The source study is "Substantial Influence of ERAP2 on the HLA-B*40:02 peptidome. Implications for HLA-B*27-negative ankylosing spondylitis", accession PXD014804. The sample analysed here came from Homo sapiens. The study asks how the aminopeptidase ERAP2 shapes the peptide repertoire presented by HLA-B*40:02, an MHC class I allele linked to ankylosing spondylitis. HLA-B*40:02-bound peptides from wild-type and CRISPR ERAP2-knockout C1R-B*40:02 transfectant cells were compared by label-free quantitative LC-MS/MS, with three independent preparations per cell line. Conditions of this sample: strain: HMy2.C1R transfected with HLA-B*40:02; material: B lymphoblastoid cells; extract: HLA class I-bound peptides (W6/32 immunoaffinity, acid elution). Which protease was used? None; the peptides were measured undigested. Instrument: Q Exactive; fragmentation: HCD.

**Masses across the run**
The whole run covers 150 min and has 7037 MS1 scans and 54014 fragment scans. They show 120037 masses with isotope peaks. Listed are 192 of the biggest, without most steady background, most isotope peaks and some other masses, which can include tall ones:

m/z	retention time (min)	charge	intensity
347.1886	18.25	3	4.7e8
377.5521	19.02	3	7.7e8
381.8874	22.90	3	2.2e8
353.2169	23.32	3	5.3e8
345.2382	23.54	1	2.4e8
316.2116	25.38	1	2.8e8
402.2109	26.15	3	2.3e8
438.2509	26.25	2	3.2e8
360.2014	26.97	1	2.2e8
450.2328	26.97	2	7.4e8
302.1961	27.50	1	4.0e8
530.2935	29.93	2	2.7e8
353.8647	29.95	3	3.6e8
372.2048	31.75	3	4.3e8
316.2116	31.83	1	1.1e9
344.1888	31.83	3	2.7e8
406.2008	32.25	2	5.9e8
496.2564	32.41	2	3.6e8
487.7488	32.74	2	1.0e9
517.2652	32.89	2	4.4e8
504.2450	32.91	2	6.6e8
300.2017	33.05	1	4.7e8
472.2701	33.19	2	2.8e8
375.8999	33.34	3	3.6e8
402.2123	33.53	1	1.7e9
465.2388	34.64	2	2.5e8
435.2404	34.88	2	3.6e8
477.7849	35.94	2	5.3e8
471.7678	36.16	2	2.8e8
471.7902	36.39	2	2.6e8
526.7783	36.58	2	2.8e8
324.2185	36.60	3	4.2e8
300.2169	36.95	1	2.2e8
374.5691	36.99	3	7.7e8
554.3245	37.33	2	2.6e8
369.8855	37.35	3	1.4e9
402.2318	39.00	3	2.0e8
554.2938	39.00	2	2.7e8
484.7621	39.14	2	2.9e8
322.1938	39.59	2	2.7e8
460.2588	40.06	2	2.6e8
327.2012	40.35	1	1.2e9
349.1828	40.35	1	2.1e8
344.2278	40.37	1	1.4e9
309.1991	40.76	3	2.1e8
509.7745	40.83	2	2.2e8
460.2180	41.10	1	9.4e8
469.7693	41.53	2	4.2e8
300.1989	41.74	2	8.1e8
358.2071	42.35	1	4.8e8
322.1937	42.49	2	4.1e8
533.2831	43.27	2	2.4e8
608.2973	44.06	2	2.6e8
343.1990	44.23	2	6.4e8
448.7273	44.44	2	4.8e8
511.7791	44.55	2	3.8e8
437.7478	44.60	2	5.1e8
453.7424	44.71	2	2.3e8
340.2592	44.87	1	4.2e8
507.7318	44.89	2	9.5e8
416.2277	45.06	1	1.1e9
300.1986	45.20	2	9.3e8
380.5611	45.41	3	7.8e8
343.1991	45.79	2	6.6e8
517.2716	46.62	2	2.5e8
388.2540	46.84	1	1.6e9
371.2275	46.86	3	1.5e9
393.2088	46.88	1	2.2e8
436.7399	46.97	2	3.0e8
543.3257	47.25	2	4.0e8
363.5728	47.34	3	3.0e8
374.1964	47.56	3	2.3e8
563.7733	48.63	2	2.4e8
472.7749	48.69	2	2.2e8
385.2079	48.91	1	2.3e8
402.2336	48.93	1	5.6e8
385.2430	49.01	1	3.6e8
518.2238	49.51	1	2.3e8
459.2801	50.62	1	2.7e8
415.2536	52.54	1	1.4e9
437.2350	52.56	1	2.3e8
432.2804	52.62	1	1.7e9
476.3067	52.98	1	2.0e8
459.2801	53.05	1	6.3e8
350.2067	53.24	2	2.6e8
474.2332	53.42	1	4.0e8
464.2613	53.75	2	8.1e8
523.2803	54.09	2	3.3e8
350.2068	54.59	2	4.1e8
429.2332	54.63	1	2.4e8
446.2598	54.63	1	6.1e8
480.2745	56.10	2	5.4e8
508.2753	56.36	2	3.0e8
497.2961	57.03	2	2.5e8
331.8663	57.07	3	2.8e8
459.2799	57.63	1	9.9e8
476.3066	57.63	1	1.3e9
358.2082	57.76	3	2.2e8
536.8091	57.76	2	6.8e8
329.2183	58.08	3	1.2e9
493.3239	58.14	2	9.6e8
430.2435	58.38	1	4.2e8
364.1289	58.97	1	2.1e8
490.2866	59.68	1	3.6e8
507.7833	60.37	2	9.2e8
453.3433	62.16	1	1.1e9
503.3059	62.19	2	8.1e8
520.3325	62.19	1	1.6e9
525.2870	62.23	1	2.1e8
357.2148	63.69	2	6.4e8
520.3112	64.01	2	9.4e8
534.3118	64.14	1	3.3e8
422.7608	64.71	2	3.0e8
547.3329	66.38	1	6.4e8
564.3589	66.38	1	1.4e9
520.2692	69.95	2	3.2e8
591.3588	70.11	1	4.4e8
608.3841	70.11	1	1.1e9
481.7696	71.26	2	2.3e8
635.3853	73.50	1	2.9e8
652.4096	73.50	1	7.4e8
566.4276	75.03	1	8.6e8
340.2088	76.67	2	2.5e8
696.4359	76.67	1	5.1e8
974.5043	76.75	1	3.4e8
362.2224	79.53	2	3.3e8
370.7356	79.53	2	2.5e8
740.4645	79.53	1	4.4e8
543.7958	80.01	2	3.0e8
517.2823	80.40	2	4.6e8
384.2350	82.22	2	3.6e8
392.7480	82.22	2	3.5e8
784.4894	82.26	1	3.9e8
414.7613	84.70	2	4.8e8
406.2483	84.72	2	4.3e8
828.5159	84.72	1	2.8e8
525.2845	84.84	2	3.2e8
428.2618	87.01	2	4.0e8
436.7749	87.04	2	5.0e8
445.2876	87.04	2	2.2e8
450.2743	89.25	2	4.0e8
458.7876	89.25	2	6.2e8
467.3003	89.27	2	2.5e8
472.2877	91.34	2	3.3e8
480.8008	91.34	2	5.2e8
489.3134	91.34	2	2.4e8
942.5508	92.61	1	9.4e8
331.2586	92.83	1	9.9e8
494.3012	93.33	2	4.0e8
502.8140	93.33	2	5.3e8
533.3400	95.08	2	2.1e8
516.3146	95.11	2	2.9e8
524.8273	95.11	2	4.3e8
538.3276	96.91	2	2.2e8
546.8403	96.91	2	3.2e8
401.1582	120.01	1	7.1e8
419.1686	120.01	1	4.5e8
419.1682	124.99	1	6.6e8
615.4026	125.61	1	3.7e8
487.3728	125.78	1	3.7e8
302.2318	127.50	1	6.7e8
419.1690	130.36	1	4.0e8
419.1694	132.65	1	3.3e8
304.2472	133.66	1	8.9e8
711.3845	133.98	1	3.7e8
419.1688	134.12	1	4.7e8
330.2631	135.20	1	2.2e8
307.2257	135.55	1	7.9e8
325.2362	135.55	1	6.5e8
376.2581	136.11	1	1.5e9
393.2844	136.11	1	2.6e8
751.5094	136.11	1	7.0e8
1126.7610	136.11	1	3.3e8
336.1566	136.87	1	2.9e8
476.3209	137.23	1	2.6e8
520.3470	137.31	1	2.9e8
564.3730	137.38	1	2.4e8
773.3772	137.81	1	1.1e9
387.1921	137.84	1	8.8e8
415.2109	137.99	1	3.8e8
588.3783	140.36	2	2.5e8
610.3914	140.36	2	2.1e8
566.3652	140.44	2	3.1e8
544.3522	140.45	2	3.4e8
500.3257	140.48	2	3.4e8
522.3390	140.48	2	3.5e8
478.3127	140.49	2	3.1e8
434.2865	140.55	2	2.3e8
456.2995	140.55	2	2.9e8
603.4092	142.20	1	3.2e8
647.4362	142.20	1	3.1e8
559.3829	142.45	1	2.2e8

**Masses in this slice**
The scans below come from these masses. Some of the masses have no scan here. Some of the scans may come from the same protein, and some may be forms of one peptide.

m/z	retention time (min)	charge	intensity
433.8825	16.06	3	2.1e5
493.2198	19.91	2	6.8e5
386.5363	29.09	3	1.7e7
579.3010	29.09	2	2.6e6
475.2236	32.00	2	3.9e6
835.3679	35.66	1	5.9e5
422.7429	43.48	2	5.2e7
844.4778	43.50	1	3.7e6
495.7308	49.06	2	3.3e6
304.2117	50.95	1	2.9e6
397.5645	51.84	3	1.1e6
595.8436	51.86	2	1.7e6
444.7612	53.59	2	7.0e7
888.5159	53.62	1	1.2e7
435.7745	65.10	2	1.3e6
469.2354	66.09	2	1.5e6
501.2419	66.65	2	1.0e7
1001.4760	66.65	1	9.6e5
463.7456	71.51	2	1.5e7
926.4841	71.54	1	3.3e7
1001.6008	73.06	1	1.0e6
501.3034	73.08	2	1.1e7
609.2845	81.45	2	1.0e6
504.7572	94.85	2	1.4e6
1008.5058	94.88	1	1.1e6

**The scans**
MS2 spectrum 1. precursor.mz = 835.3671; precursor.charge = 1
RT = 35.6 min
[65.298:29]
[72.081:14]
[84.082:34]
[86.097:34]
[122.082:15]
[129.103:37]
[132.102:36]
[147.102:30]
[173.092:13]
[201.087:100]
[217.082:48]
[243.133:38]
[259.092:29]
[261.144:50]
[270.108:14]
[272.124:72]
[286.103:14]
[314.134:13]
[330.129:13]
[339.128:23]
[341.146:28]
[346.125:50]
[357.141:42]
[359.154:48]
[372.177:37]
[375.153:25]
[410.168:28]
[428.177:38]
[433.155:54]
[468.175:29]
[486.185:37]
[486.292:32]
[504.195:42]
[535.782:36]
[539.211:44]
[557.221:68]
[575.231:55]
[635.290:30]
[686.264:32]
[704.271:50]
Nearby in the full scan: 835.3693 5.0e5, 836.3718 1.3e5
Sequence: AEASSEEL - confident, 98%
Source protein: Scaffold attachment factor B1 (SAFB, Q15424) (or a close relative)
Assigned peaks: imm. L/I 86.097 | y1 132.102 | a2 173.092 | b2 201.087 | int(SE) 217.082 | y2-H2O 243.133 | int(EE) 259.092 | y2 261.144 | b3 272.124 | b4-H2O 341.146 | int(SEE) 346.125 | b4 359.154 | y3-H2O 372.177 | int(EASS) 375.153 | b5-H2O 428.177 | int(SSEE) 433.155 | b6-H2O 557.221 | b6 575.231 | y6 635.290 | b7-H2O 686.264 | b7 704.271

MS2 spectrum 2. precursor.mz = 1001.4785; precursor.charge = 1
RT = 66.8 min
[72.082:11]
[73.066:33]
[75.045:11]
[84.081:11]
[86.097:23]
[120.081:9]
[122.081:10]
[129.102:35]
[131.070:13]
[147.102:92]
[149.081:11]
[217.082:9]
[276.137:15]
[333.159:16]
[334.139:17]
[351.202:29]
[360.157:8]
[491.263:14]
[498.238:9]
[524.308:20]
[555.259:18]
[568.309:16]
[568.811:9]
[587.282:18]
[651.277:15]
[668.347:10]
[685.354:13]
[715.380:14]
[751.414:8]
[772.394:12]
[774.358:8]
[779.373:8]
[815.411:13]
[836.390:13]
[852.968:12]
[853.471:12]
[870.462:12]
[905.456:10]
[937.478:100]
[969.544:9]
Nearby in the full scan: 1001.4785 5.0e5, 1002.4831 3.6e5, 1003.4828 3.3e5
Sequence: GEFLGM[Oxidation]KGF - confident, 99%
Source protein: Protein YIPF3 (YIPF3, Q9GZM5)
Assigned peaks: imm. K-NH3 84.081 | imm. L/I 86.097 | imm. F 120.081 | int(GM[Oxidation]K) 333.159 | b3 334.139 | y3 351.202 | y5-CH4SO 491.263 | y4 498.238 | y5 555.259 | b6-CH4SO 587.282 | b6 651.277 | y6 668.347 | b7-CH4SO 715.380 | y7-CH4SO 751.414 | b8-CH4SO 772.394 | b7 779.373 | y7 815.411 | b8 836.390 | p-CH4SO 937.478

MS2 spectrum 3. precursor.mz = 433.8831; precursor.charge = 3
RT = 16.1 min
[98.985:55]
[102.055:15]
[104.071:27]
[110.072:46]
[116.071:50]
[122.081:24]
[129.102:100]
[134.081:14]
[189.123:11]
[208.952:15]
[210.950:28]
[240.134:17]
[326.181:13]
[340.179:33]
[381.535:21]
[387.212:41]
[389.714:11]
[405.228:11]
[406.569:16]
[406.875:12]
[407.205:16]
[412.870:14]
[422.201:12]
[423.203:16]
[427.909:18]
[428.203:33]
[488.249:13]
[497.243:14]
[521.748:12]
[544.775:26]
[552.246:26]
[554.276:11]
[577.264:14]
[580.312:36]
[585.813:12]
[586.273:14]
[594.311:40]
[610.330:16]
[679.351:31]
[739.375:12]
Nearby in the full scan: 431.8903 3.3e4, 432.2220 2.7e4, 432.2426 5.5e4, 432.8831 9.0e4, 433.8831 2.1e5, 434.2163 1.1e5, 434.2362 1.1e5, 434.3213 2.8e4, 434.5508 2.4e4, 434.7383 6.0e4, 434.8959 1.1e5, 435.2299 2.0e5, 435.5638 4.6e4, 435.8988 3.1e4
Sequence: KEFNTKETRM[Oxidation] - probable, 90%
Source protein: Zinc finger protein 638 (ZNF638, Q14966)
Assigned peaks: imm. E 102.055 | b2-H2O 240.134 | y3 423.203 | p-NH3+++ 428.203 | y4-CH4SO 488.249 | y8++ 521.748 | y4 552.246 | y9-CH4SO++ 554.276 | y9-H2O++ 577.264 | y9++ 586.273

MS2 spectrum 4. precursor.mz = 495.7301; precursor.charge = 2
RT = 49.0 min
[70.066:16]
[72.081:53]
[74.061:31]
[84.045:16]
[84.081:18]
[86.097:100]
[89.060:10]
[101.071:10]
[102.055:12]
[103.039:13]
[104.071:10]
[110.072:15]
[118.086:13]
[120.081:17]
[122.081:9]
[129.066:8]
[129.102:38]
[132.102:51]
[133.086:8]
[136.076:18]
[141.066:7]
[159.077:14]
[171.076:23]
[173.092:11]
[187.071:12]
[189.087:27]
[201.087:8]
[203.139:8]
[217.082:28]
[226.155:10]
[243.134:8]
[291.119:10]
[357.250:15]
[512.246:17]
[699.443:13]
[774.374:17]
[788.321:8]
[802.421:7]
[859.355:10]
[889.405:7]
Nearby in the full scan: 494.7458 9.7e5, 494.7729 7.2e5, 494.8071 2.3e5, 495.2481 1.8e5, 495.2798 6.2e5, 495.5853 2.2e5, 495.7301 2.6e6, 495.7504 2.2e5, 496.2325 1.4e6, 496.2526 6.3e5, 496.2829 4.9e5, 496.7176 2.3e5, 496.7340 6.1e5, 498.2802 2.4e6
Sequence: TDYVHGDAL - confident, 99%
Source protein: Succinate dehydrogenase [ubiquinone] cytochrome b small subunit, mitochondrial (SDHD, O14521)
Assigned peaks: imm. V 72.081 | a1 74.061 | imm. L/I 86.097 | imm. H 110.072 | y1 132.102 | imm. Y 136.076 | int(DA-CO) 159.077 | int(DA) 187.071 | a2 189.087 | y2 203.139 | b2 217.082 | y5 512.246 | y7 774.374 | b7 788.321 | b8 859.355 | y8 889.405

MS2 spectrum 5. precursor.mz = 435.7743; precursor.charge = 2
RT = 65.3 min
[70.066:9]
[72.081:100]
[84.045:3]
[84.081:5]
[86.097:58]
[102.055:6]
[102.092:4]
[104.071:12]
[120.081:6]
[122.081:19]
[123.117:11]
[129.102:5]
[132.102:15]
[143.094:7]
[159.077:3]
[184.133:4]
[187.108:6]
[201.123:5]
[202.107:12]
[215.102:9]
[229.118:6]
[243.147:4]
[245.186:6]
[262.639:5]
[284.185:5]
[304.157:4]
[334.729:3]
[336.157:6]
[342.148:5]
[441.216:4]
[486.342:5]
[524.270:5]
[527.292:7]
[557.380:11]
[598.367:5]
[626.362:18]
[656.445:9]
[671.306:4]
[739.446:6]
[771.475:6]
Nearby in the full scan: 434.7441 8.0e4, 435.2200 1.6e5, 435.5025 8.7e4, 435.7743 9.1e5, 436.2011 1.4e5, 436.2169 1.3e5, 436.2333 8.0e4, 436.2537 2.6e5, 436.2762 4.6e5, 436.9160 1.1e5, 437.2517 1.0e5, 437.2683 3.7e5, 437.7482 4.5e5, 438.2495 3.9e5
Sequence: VDVAVRVL - probable, 95%
Source protein: Mitochondrial ubiquitin ligase activator of NFKB 1 (MUL1, Q969V5)
Assigned peaks: imm. V 72.081 | imm. L/I 86.097 | y1 132.102 | a2 187.108 | b2 215.102 | y4 486.342 | y5 557.380 | y6 656.445 | b7 739.446 | y7 771.475

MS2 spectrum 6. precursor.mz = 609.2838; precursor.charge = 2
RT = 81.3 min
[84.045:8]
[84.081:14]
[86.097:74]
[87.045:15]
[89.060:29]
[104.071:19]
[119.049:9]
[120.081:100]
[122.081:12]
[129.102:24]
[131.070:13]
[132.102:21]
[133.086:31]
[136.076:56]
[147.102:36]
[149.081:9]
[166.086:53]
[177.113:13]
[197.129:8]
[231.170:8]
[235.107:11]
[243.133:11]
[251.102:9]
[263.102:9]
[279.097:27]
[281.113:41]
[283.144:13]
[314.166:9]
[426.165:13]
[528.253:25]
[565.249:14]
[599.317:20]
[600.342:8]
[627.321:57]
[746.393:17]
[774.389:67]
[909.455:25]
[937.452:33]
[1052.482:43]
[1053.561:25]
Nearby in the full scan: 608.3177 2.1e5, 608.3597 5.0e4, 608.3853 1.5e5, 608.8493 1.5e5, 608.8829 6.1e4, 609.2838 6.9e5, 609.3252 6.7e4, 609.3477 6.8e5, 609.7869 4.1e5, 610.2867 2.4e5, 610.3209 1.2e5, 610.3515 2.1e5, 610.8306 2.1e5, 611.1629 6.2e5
Sequence: REQNVFYDF - confident, 99%
Source protein: Kelch repeat and BTB domain-containing protein 3 (KBTBD3, Q8NAB2)
Assigned peaks: imm. E-H2O 84.045 | imm. F 120.081 | imm. Y 136.076 | y1 166.086 | int(YD-CO) 251.102 | y2-H2O 263.102 | int(YD) 279.097 | y2 281.113 | b5++ 314.166 | y3-H2O 426.165 | b4 528.253 | b5 627.321 | a6 746.393 | b6 774.389 | a7 909.455 | b7 937.452 | b8 1052.482

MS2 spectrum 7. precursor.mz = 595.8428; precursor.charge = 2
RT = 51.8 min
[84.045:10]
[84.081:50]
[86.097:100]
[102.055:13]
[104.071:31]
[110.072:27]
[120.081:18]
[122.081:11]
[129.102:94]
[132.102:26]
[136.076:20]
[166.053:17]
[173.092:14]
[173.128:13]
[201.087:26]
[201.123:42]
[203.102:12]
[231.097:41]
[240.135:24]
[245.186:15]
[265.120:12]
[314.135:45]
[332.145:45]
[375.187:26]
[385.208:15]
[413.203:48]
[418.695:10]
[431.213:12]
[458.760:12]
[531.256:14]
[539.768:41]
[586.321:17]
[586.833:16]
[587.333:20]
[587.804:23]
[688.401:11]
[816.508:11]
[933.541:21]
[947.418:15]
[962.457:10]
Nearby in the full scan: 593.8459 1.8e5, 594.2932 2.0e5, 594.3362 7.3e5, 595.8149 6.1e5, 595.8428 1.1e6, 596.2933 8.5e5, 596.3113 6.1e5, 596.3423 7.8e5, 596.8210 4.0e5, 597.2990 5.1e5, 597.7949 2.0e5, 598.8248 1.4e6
Sequence: KEFGLLKPTSA - probable, 90%
Source protein: Zinc finger protein 638 (ZNF638, Q14966)
Assigned peaks: imm. E-H2O 84.045 | imm. K-NH3 84.081 | imm. L/I 86.097 | imm. E 102.055 | imm. F 120.081 | b2-H2O 240.135 | y4 375.187 | y9-NH3++ 458.760 | p-H2O++ 586.833 | p-NH3++ 587.333 | b6 688.401 | b7 816.508 | y9 933.541

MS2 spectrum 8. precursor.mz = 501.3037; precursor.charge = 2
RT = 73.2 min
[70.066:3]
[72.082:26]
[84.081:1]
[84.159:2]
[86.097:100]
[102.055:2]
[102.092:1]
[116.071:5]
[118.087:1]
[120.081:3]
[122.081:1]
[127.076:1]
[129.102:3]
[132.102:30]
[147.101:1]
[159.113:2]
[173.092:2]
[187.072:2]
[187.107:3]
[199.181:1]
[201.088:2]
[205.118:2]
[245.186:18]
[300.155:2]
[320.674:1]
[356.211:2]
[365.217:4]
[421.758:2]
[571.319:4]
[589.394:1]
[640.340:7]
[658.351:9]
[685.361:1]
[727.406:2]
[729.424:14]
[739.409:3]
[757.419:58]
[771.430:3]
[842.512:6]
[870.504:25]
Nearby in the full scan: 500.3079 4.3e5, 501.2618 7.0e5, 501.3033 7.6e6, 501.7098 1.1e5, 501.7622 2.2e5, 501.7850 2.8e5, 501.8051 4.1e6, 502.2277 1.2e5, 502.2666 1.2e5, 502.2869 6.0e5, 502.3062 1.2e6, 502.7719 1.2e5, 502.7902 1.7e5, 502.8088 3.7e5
Sequence: SERVVSVLL - confident, 99%
Source protein: Succinate dehydrogenase [ubiquinone] cytochrome b small subunit, mitochondrial (SDHD, O14521)
Assigned peaks: imm. V 72.082 | imm. L/I 86.097 | imm. E 102.055 | y1 132.102 | int(VS-CO) 159.113 | int(VS) 187.107 | y2 245.186 | b6-H2O++ 320.674 | b5 571.319 | b6-H2O 640.340 | b6 658.351 | a7 729.424 | b7-H2O 739.409 | b7 757.419 | a8 842.512 | b8 870.504

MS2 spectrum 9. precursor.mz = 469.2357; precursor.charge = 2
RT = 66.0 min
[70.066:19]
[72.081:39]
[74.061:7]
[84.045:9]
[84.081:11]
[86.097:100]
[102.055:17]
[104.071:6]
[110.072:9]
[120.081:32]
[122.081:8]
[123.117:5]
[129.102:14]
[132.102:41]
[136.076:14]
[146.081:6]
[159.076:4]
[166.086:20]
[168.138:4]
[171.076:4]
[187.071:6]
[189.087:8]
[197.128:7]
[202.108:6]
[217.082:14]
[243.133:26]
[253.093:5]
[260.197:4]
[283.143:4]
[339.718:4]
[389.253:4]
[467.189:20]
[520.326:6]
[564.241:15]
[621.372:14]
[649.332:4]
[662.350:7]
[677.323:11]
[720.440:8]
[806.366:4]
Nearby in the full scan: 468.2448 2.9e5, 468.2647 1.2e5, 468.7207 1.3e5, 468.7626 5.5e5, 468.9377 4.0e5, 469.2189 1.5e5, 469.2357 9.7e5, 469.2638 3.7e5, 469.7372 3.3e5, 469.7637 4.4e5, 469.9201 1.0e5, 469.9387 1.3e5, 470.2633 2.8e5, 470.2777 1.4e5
Sequence: HDVDPIEL - confident, 99%
Source protein: Large ribosomal subunit protein eL8 (RPL7A, P62424)
Assigned peaks: imm. P 70.066 | imm. V 72.081 | imm. E-H2O 84.045 | imm. L/I 86.097 | imm. E 102.055 | imm. H 110.072 | y1 132.102 | y2-H2O 243.133 | b2 253.093 | b4 467.189 | b5 564.241 | a6 649.332 | b6 677.323 | b7 806.366

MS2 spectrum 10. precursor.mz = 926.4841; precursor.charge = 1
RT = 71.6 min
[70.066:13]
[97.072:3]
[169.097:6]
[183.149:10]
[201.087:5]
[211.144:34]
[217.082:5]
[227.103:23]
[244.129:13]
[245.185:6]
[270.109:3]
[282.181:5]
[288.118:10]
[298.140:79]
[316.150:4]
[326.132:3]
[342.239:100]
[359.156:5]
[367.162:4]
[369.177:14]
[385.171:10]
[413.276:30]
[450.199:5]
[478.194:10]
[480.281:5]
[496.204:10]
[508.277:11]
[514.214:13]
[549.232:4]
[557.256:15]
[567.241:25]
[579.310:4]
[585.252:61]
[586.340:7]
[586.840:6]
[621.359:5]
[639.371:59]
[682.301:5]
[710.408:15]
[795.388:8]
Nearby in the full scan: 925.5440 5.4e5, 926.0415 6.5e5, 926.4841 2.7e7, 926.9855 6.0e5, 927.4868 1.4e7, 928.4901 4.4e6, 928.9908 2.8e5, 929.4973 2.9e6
Sequence: SEAPEAPLL - confident, 99%
Source protein: Zinc finger protein 296 (ZNF296, Q8WUU4)
Assigned peaks: imm. P 70.066 | int(AP) 169.097 | int(PL-CO) 183.149 | int(EA) 201.087 | int(PL) 211.144 | b2 217.082 | int(PE) 227.103 | y2 245.185 | int(APL) 282.181 | b3 288.118 | int(EAP) 298.140 | y3 342.239 | b4-H2O 367.162 | int(APEA) 369.177 | b4 385.171 | y4 413.276 | b5-H2O 496.204 | int(PEAPL) 508.277 | b5 514.214 | a6 557.256 | b6-H2O 567.241 | b6 585.252 | y6-H2O 621.359 | y6 639.371 | b7 682.301 | y7 710.408 | b8 795.388

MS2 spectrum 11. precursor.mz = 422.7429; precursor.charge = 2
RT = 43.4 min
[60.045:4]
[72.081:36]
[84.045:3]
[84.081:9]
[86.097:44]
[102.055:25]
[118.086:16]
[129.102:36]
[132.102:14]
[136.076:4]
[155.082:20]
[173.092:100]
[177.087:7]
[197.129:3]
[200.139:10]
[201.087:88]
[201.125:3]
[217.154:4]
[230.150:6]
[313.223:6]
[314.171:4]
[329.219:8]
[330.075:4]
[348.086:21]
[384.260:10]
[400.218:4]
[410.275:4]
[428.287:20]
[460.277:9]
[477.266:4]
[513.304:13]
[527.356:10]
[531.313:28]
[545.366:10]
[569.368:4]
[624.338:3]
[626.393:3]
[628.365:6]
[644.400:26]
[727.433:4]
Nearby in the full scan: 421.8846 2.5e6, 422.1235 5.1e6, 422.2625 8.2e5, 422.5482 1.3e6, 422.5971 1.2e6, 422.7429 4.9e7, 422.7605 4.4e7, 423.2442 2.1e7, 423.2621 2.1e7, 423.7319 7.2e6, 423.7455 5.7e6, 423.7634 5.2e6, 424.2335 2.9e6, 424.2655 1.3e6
Sequence: AEIAKAEL - confident, 98%
Source protein: Paraspeckle component 1 (PSPC1, Q8WXF1) (or a close relative)
Assigned peaks: imm. E-H2O 84.045 | imm. K-NH3 84.081 | imm. L/I 86.097 | imm. E 102.055 | y1 132.102 | a2 173.092 | int(AK) 200.139 | b2 201.087 | int(IAK) 313.223 | b3 314.171 | int(IAKA) 384.260 | int(AKAE) 400.218 | y4 460.277 | b5 513.304 | y5 531.313 | y6-H2O 626.393 | y6 644.400

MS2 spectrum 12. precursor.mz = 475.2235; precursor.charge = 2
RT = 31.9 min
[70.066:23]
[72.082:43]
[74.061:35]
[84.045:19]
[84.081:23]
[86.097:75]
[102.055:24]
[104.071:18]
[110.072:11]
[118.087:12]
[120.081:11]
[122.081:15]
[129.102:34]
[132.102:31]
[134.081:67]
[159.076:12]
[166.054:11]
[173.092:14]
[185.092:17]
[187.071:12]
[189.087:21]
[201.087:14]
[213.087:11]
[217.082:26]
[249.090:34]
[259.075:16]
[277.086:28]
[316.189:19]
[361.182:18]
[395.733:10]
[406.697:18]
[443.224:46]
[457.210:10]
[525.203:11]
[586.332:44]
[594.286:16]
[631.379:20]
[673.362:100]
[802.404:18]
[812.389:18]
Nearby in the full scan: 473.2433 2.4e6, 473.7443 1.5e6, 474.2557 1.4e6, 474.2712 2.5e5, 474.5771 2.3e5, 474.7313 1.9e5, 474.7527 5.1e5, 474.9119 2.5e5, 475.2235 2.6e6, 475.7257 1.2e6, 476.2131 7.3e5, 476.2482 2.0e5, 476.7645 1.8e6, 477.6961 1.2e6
Sequence: M[Oxidation]ESGGRPSL - confident, 99%
Source protein: Mitochondrial ubiquitin ligase activator of NFKB 1 (MUL1, Q969V5)
Assigned peaks: imm. P 70.066 | imm. E-H2O 84.045 | imm. L/I 86.097 | imm. E 102.055 | y1 132.102 | b2-CH4SO 213.087 | a2 249.090 | b2-H2O 259.075 | b2 277.086 | y3 316.189 | p-CH4SO++ 443.224 | y6 586.332 | y7 673.362 | y8 802.404

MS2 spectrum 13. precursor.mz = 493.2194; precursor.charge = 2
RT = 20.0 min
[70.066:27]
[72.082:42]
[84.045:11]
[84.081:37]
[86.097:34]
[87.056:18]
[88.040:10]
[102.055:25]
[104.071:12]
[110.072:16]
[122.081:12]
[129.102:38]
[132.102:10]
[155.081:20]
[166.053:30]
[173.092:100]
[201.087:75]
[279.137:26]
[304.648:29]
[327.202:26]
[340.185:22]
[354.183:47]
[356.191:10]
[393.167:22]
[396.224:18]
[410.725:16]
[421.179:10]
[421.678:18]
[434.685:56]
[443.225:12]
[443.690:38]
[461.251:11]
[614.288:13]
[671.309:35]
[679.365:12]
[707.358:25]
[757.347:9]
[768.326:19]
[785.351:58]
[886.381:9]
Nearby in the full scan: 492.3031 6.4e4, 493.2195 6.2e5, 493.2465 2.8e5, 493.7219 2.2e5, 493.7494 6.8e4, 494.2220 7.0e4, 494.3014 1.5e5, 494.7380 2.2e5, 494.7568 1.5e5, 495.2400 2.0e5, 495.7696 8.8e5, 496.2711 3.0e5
Sequence: AENGGNSHSL - confident, 99%
Source protein: Elongator complex protein 4 (ELP4, Q96EB1)
Assigned peaks: imm. E-H2O 84.045 | imm. L/I 86.097 | imm. N 87.056 | imm. E 102.055 | imm. H 110.072 | y1 132.102 | a2 173.092 | b2 201.087 | y5++ 279.137 | y3 356.191 | y4 443.225 | y6 614.288 | y7 671.309 | y8-NH3 768.326 | y8 785.351

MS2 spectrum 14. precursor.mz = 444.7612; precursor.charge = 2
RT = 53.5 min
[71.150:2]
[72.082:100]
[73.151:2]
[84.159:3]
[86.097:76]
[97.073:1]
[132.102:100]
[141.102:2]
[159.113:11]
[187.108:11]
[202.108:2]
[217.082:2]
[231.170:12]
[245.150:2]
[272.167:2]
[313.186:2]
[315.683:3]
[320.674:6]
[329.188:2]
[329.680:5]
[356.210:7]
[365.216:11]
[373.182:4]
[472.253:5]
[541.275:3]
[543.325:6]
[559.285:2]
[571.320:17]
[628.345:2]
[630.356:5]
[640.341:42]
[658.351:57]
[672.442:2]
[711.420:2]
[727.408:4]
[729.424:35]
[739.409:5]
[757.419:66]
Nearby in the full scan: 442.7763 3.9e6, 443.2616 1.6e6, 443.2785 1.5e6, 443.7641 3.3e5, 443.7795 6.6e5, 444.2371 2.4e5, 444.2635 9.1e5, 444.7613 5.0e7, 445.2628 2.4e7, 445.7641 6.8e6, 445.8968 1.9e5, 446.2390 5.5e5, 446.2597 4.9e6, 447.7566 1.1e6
Relative to scan 8, the neutral mass is about 113.09 Da lighter. The peaks in common include scan 8's b5, b6, b7 and y1.
Sequence: SERVVSVL - confident, 99%
Source protein: Succinate dehydrogenase [ubiquinone] cytochrome b small subunit, mitochondrial (SDHD, O14521)
Assigned peaks: imm. V 72.082 | imm. L/I 86.097 | y1 132.102 | int(VS-CO) 159.113 | int(VS) 187.108 | b2 217.082 | y2 231.170 | b6-H2O++ 320.674 | b6++ 329.680 | b3 373.182 | b4 472.253 | a5 543.325 | b5 571.320 | a6 630.356 | b6-H2O 640.341 | b6 658.351 | y6 672.442 | a7 729.424 | b7-H2O 739.409 | b7 757.419

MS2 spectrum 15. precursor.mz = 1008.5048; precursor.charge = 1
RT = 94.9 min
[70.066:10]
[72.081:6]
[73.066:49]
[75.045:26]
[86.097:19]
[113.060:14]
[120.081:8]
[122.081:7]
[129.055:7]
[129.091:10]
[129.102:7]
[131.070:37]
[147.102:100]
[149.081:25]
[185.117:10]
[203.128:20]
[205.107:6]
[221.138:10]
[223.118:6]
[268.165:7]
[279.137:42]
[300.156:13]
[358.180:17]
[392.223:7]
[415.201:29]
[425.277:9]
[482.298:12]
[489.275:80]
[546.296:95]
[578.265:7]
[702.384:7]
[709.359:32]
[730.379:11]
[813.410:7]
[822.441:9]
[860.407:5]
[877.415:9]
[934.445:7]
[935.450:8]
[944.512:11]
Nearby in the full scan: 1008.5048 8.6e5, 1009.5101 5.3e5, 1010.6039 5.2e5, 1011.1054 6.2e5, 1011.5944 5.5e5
Sequence: GELYGPLM[Oxidation]L - confident, 99%
Source protein: Protein YIPF3 (YIPF3, Q9GZM5)
Assigned peaks: imm. P 70.066 | imm. L/I 86.097 | int(GPL) 268.165 | y2 279.137 | b3 300.156 | int(PLM[Oxidation]) 358.180 | y3 392.223 | int(GPLM[Oxidation]) 415.201 | y4-CH4SO 425.277 | y5-CH4SO 482.298 | y4 489.275 | y5 546.296 | a7 702.384 | y6 709.359 | b7 730.379 | b8-CH4SO 813.410 | y7 822.441 | b8 877.415 | p-CH4SO 944.512

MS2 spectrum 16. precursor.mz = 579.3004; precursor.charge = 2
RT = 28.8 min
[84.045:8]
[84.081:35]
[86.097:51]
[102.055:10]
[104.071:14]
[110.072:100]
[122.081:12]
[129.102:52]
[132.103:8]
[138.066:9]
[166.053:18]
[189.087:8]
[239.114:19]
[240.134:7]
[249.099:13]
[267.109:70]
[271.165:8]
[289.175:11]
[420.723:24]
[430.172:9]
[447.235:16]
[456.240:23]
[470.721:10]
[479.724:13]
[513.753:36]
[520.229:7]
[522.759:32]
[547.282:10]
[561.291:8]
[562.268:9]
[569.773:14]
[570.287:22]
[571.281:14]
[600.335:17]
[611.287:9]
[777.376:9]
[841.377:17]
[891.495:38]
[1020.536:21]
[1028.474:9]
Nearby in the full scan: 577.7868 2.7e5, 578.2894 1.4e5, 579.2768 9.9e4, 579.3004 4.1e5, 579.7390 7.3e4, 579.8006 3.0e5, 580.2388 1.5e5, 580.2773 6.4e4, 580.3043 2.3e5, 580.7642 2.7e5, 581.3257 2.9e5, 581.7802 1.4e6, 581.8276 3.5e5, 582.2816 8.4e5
Sequence: HEYKGPKADL - confident, 99%
Source protein: Translocation protein SEC62 (SEC62, Q99442)
Assigned peaks: imm. E-H2O 84.045 | imm. K-NH3 84.081 | imm. L/I 86.097 | imm. E 102.055 | imm. H 110.072 | y1 132.103 | a2 239.114 | b2-H2O 249.099 | b2 267.109 | b7++ 420.723 | b3 430.172 | b8-H2O++ 447.235 | b8++ 456.240 | b9++ 513.753 | y6 600.335 | y8 891.495 | y9 1020.536

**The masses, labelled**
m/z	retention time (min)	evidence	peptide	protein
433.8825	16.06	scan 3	KEFNTKETRM[Oxidation]	ZNF638
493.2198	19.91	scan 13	AENGGNSHSL	ELP4
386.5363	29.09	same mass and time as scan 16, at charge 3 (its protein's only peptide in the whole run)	HEYKGPKADL	SEC62 (rests on one peptide)
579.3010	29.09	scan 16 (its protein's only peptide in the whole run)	HEYKGPKADL	SEC62 (rests on one peptide)
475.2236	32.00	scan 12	M[Oxidation]ESGGRPSL	MUL1
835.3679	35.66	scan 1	AEASSEEL	SAFB (or a close relative)
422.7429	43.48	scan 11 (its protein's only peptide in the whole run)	AEIAKAEL	PSPC1 (or a close relative) (rests on one peptide)
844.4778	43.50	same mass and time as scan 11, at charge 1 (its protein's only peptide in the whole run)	AEIAKAEL	PSPC1 (or a close relative) (rests on one peptide)
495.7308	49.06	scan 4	TDYVHGDAL	SDHD
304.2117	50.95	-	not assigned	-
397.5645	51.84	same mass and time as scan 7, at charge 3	KEFGLLKPTSA	ZNF638
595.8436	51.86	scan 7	KEFGLLKPTSA	ZNF638
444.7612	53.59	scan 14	SERVVSVL	SDHD
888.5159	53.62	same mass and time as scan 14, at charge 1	SERVVSVL	SDHD
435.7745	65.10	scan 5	VDVAVRVL	MUL1
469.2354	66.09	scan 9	HDVDPIEL	RPL7A
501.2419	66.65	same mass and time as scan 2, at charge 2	GEFLGM[Oxidation]KGF	YIPF3
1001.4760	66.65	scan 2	GEFLGM[Oxidation]KGF	YIPF3
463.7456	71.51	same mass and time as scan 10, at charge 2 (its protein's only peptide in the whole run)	SEAPEAPLL	ZNF296 (rests on one peptide)
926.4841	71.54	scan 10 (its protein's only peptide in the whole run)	SEAPEAPLL	ZNF296 (rests on one peptide)
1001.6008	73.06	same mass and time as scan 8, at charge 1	SERVVSVLL	SDHD
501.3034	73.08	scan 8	SERVVSVLL	SDHD
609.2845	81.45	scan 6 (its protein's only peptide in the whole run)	REQNVFYDF	KBTBD3 (rests on one peptide)
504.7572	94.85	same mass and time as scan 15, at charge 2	GELYGPLM[Oxidation]L	YIPF3
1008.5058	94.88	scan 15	GELYGPLM[Oxidation]L	YIPF3

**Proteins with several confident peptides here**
- Scans 2 and 15: 2 peptides of Protein YIPF3 (YIPF3, Q9GZM5). These scans cover residues 77-85 and 151-159 of its 350 residues.
- Scans 3 and 7: 2 peptides of Zinc finger protein 638 (ZNF638, Q14966). These scans cover residues 1313-1322 and 1435-1445 of its 1978 residues.
- Scans 4, 8 and 14: 3 peptides of Succinate dehydrogenase [ubiquinone] cytochrome b small subunit, mitochondrial (SDHD, O14521). These scans cover residues 68-76 and 112-120 of its 159 residues.
- Scans 5 and 12: 2 peptides of Mitochondrial ubiquitin ligase activator of NFKB 1 (MUL1, Q969V5). These scans cover residues 1-9 and 135-142 of its 352 residues.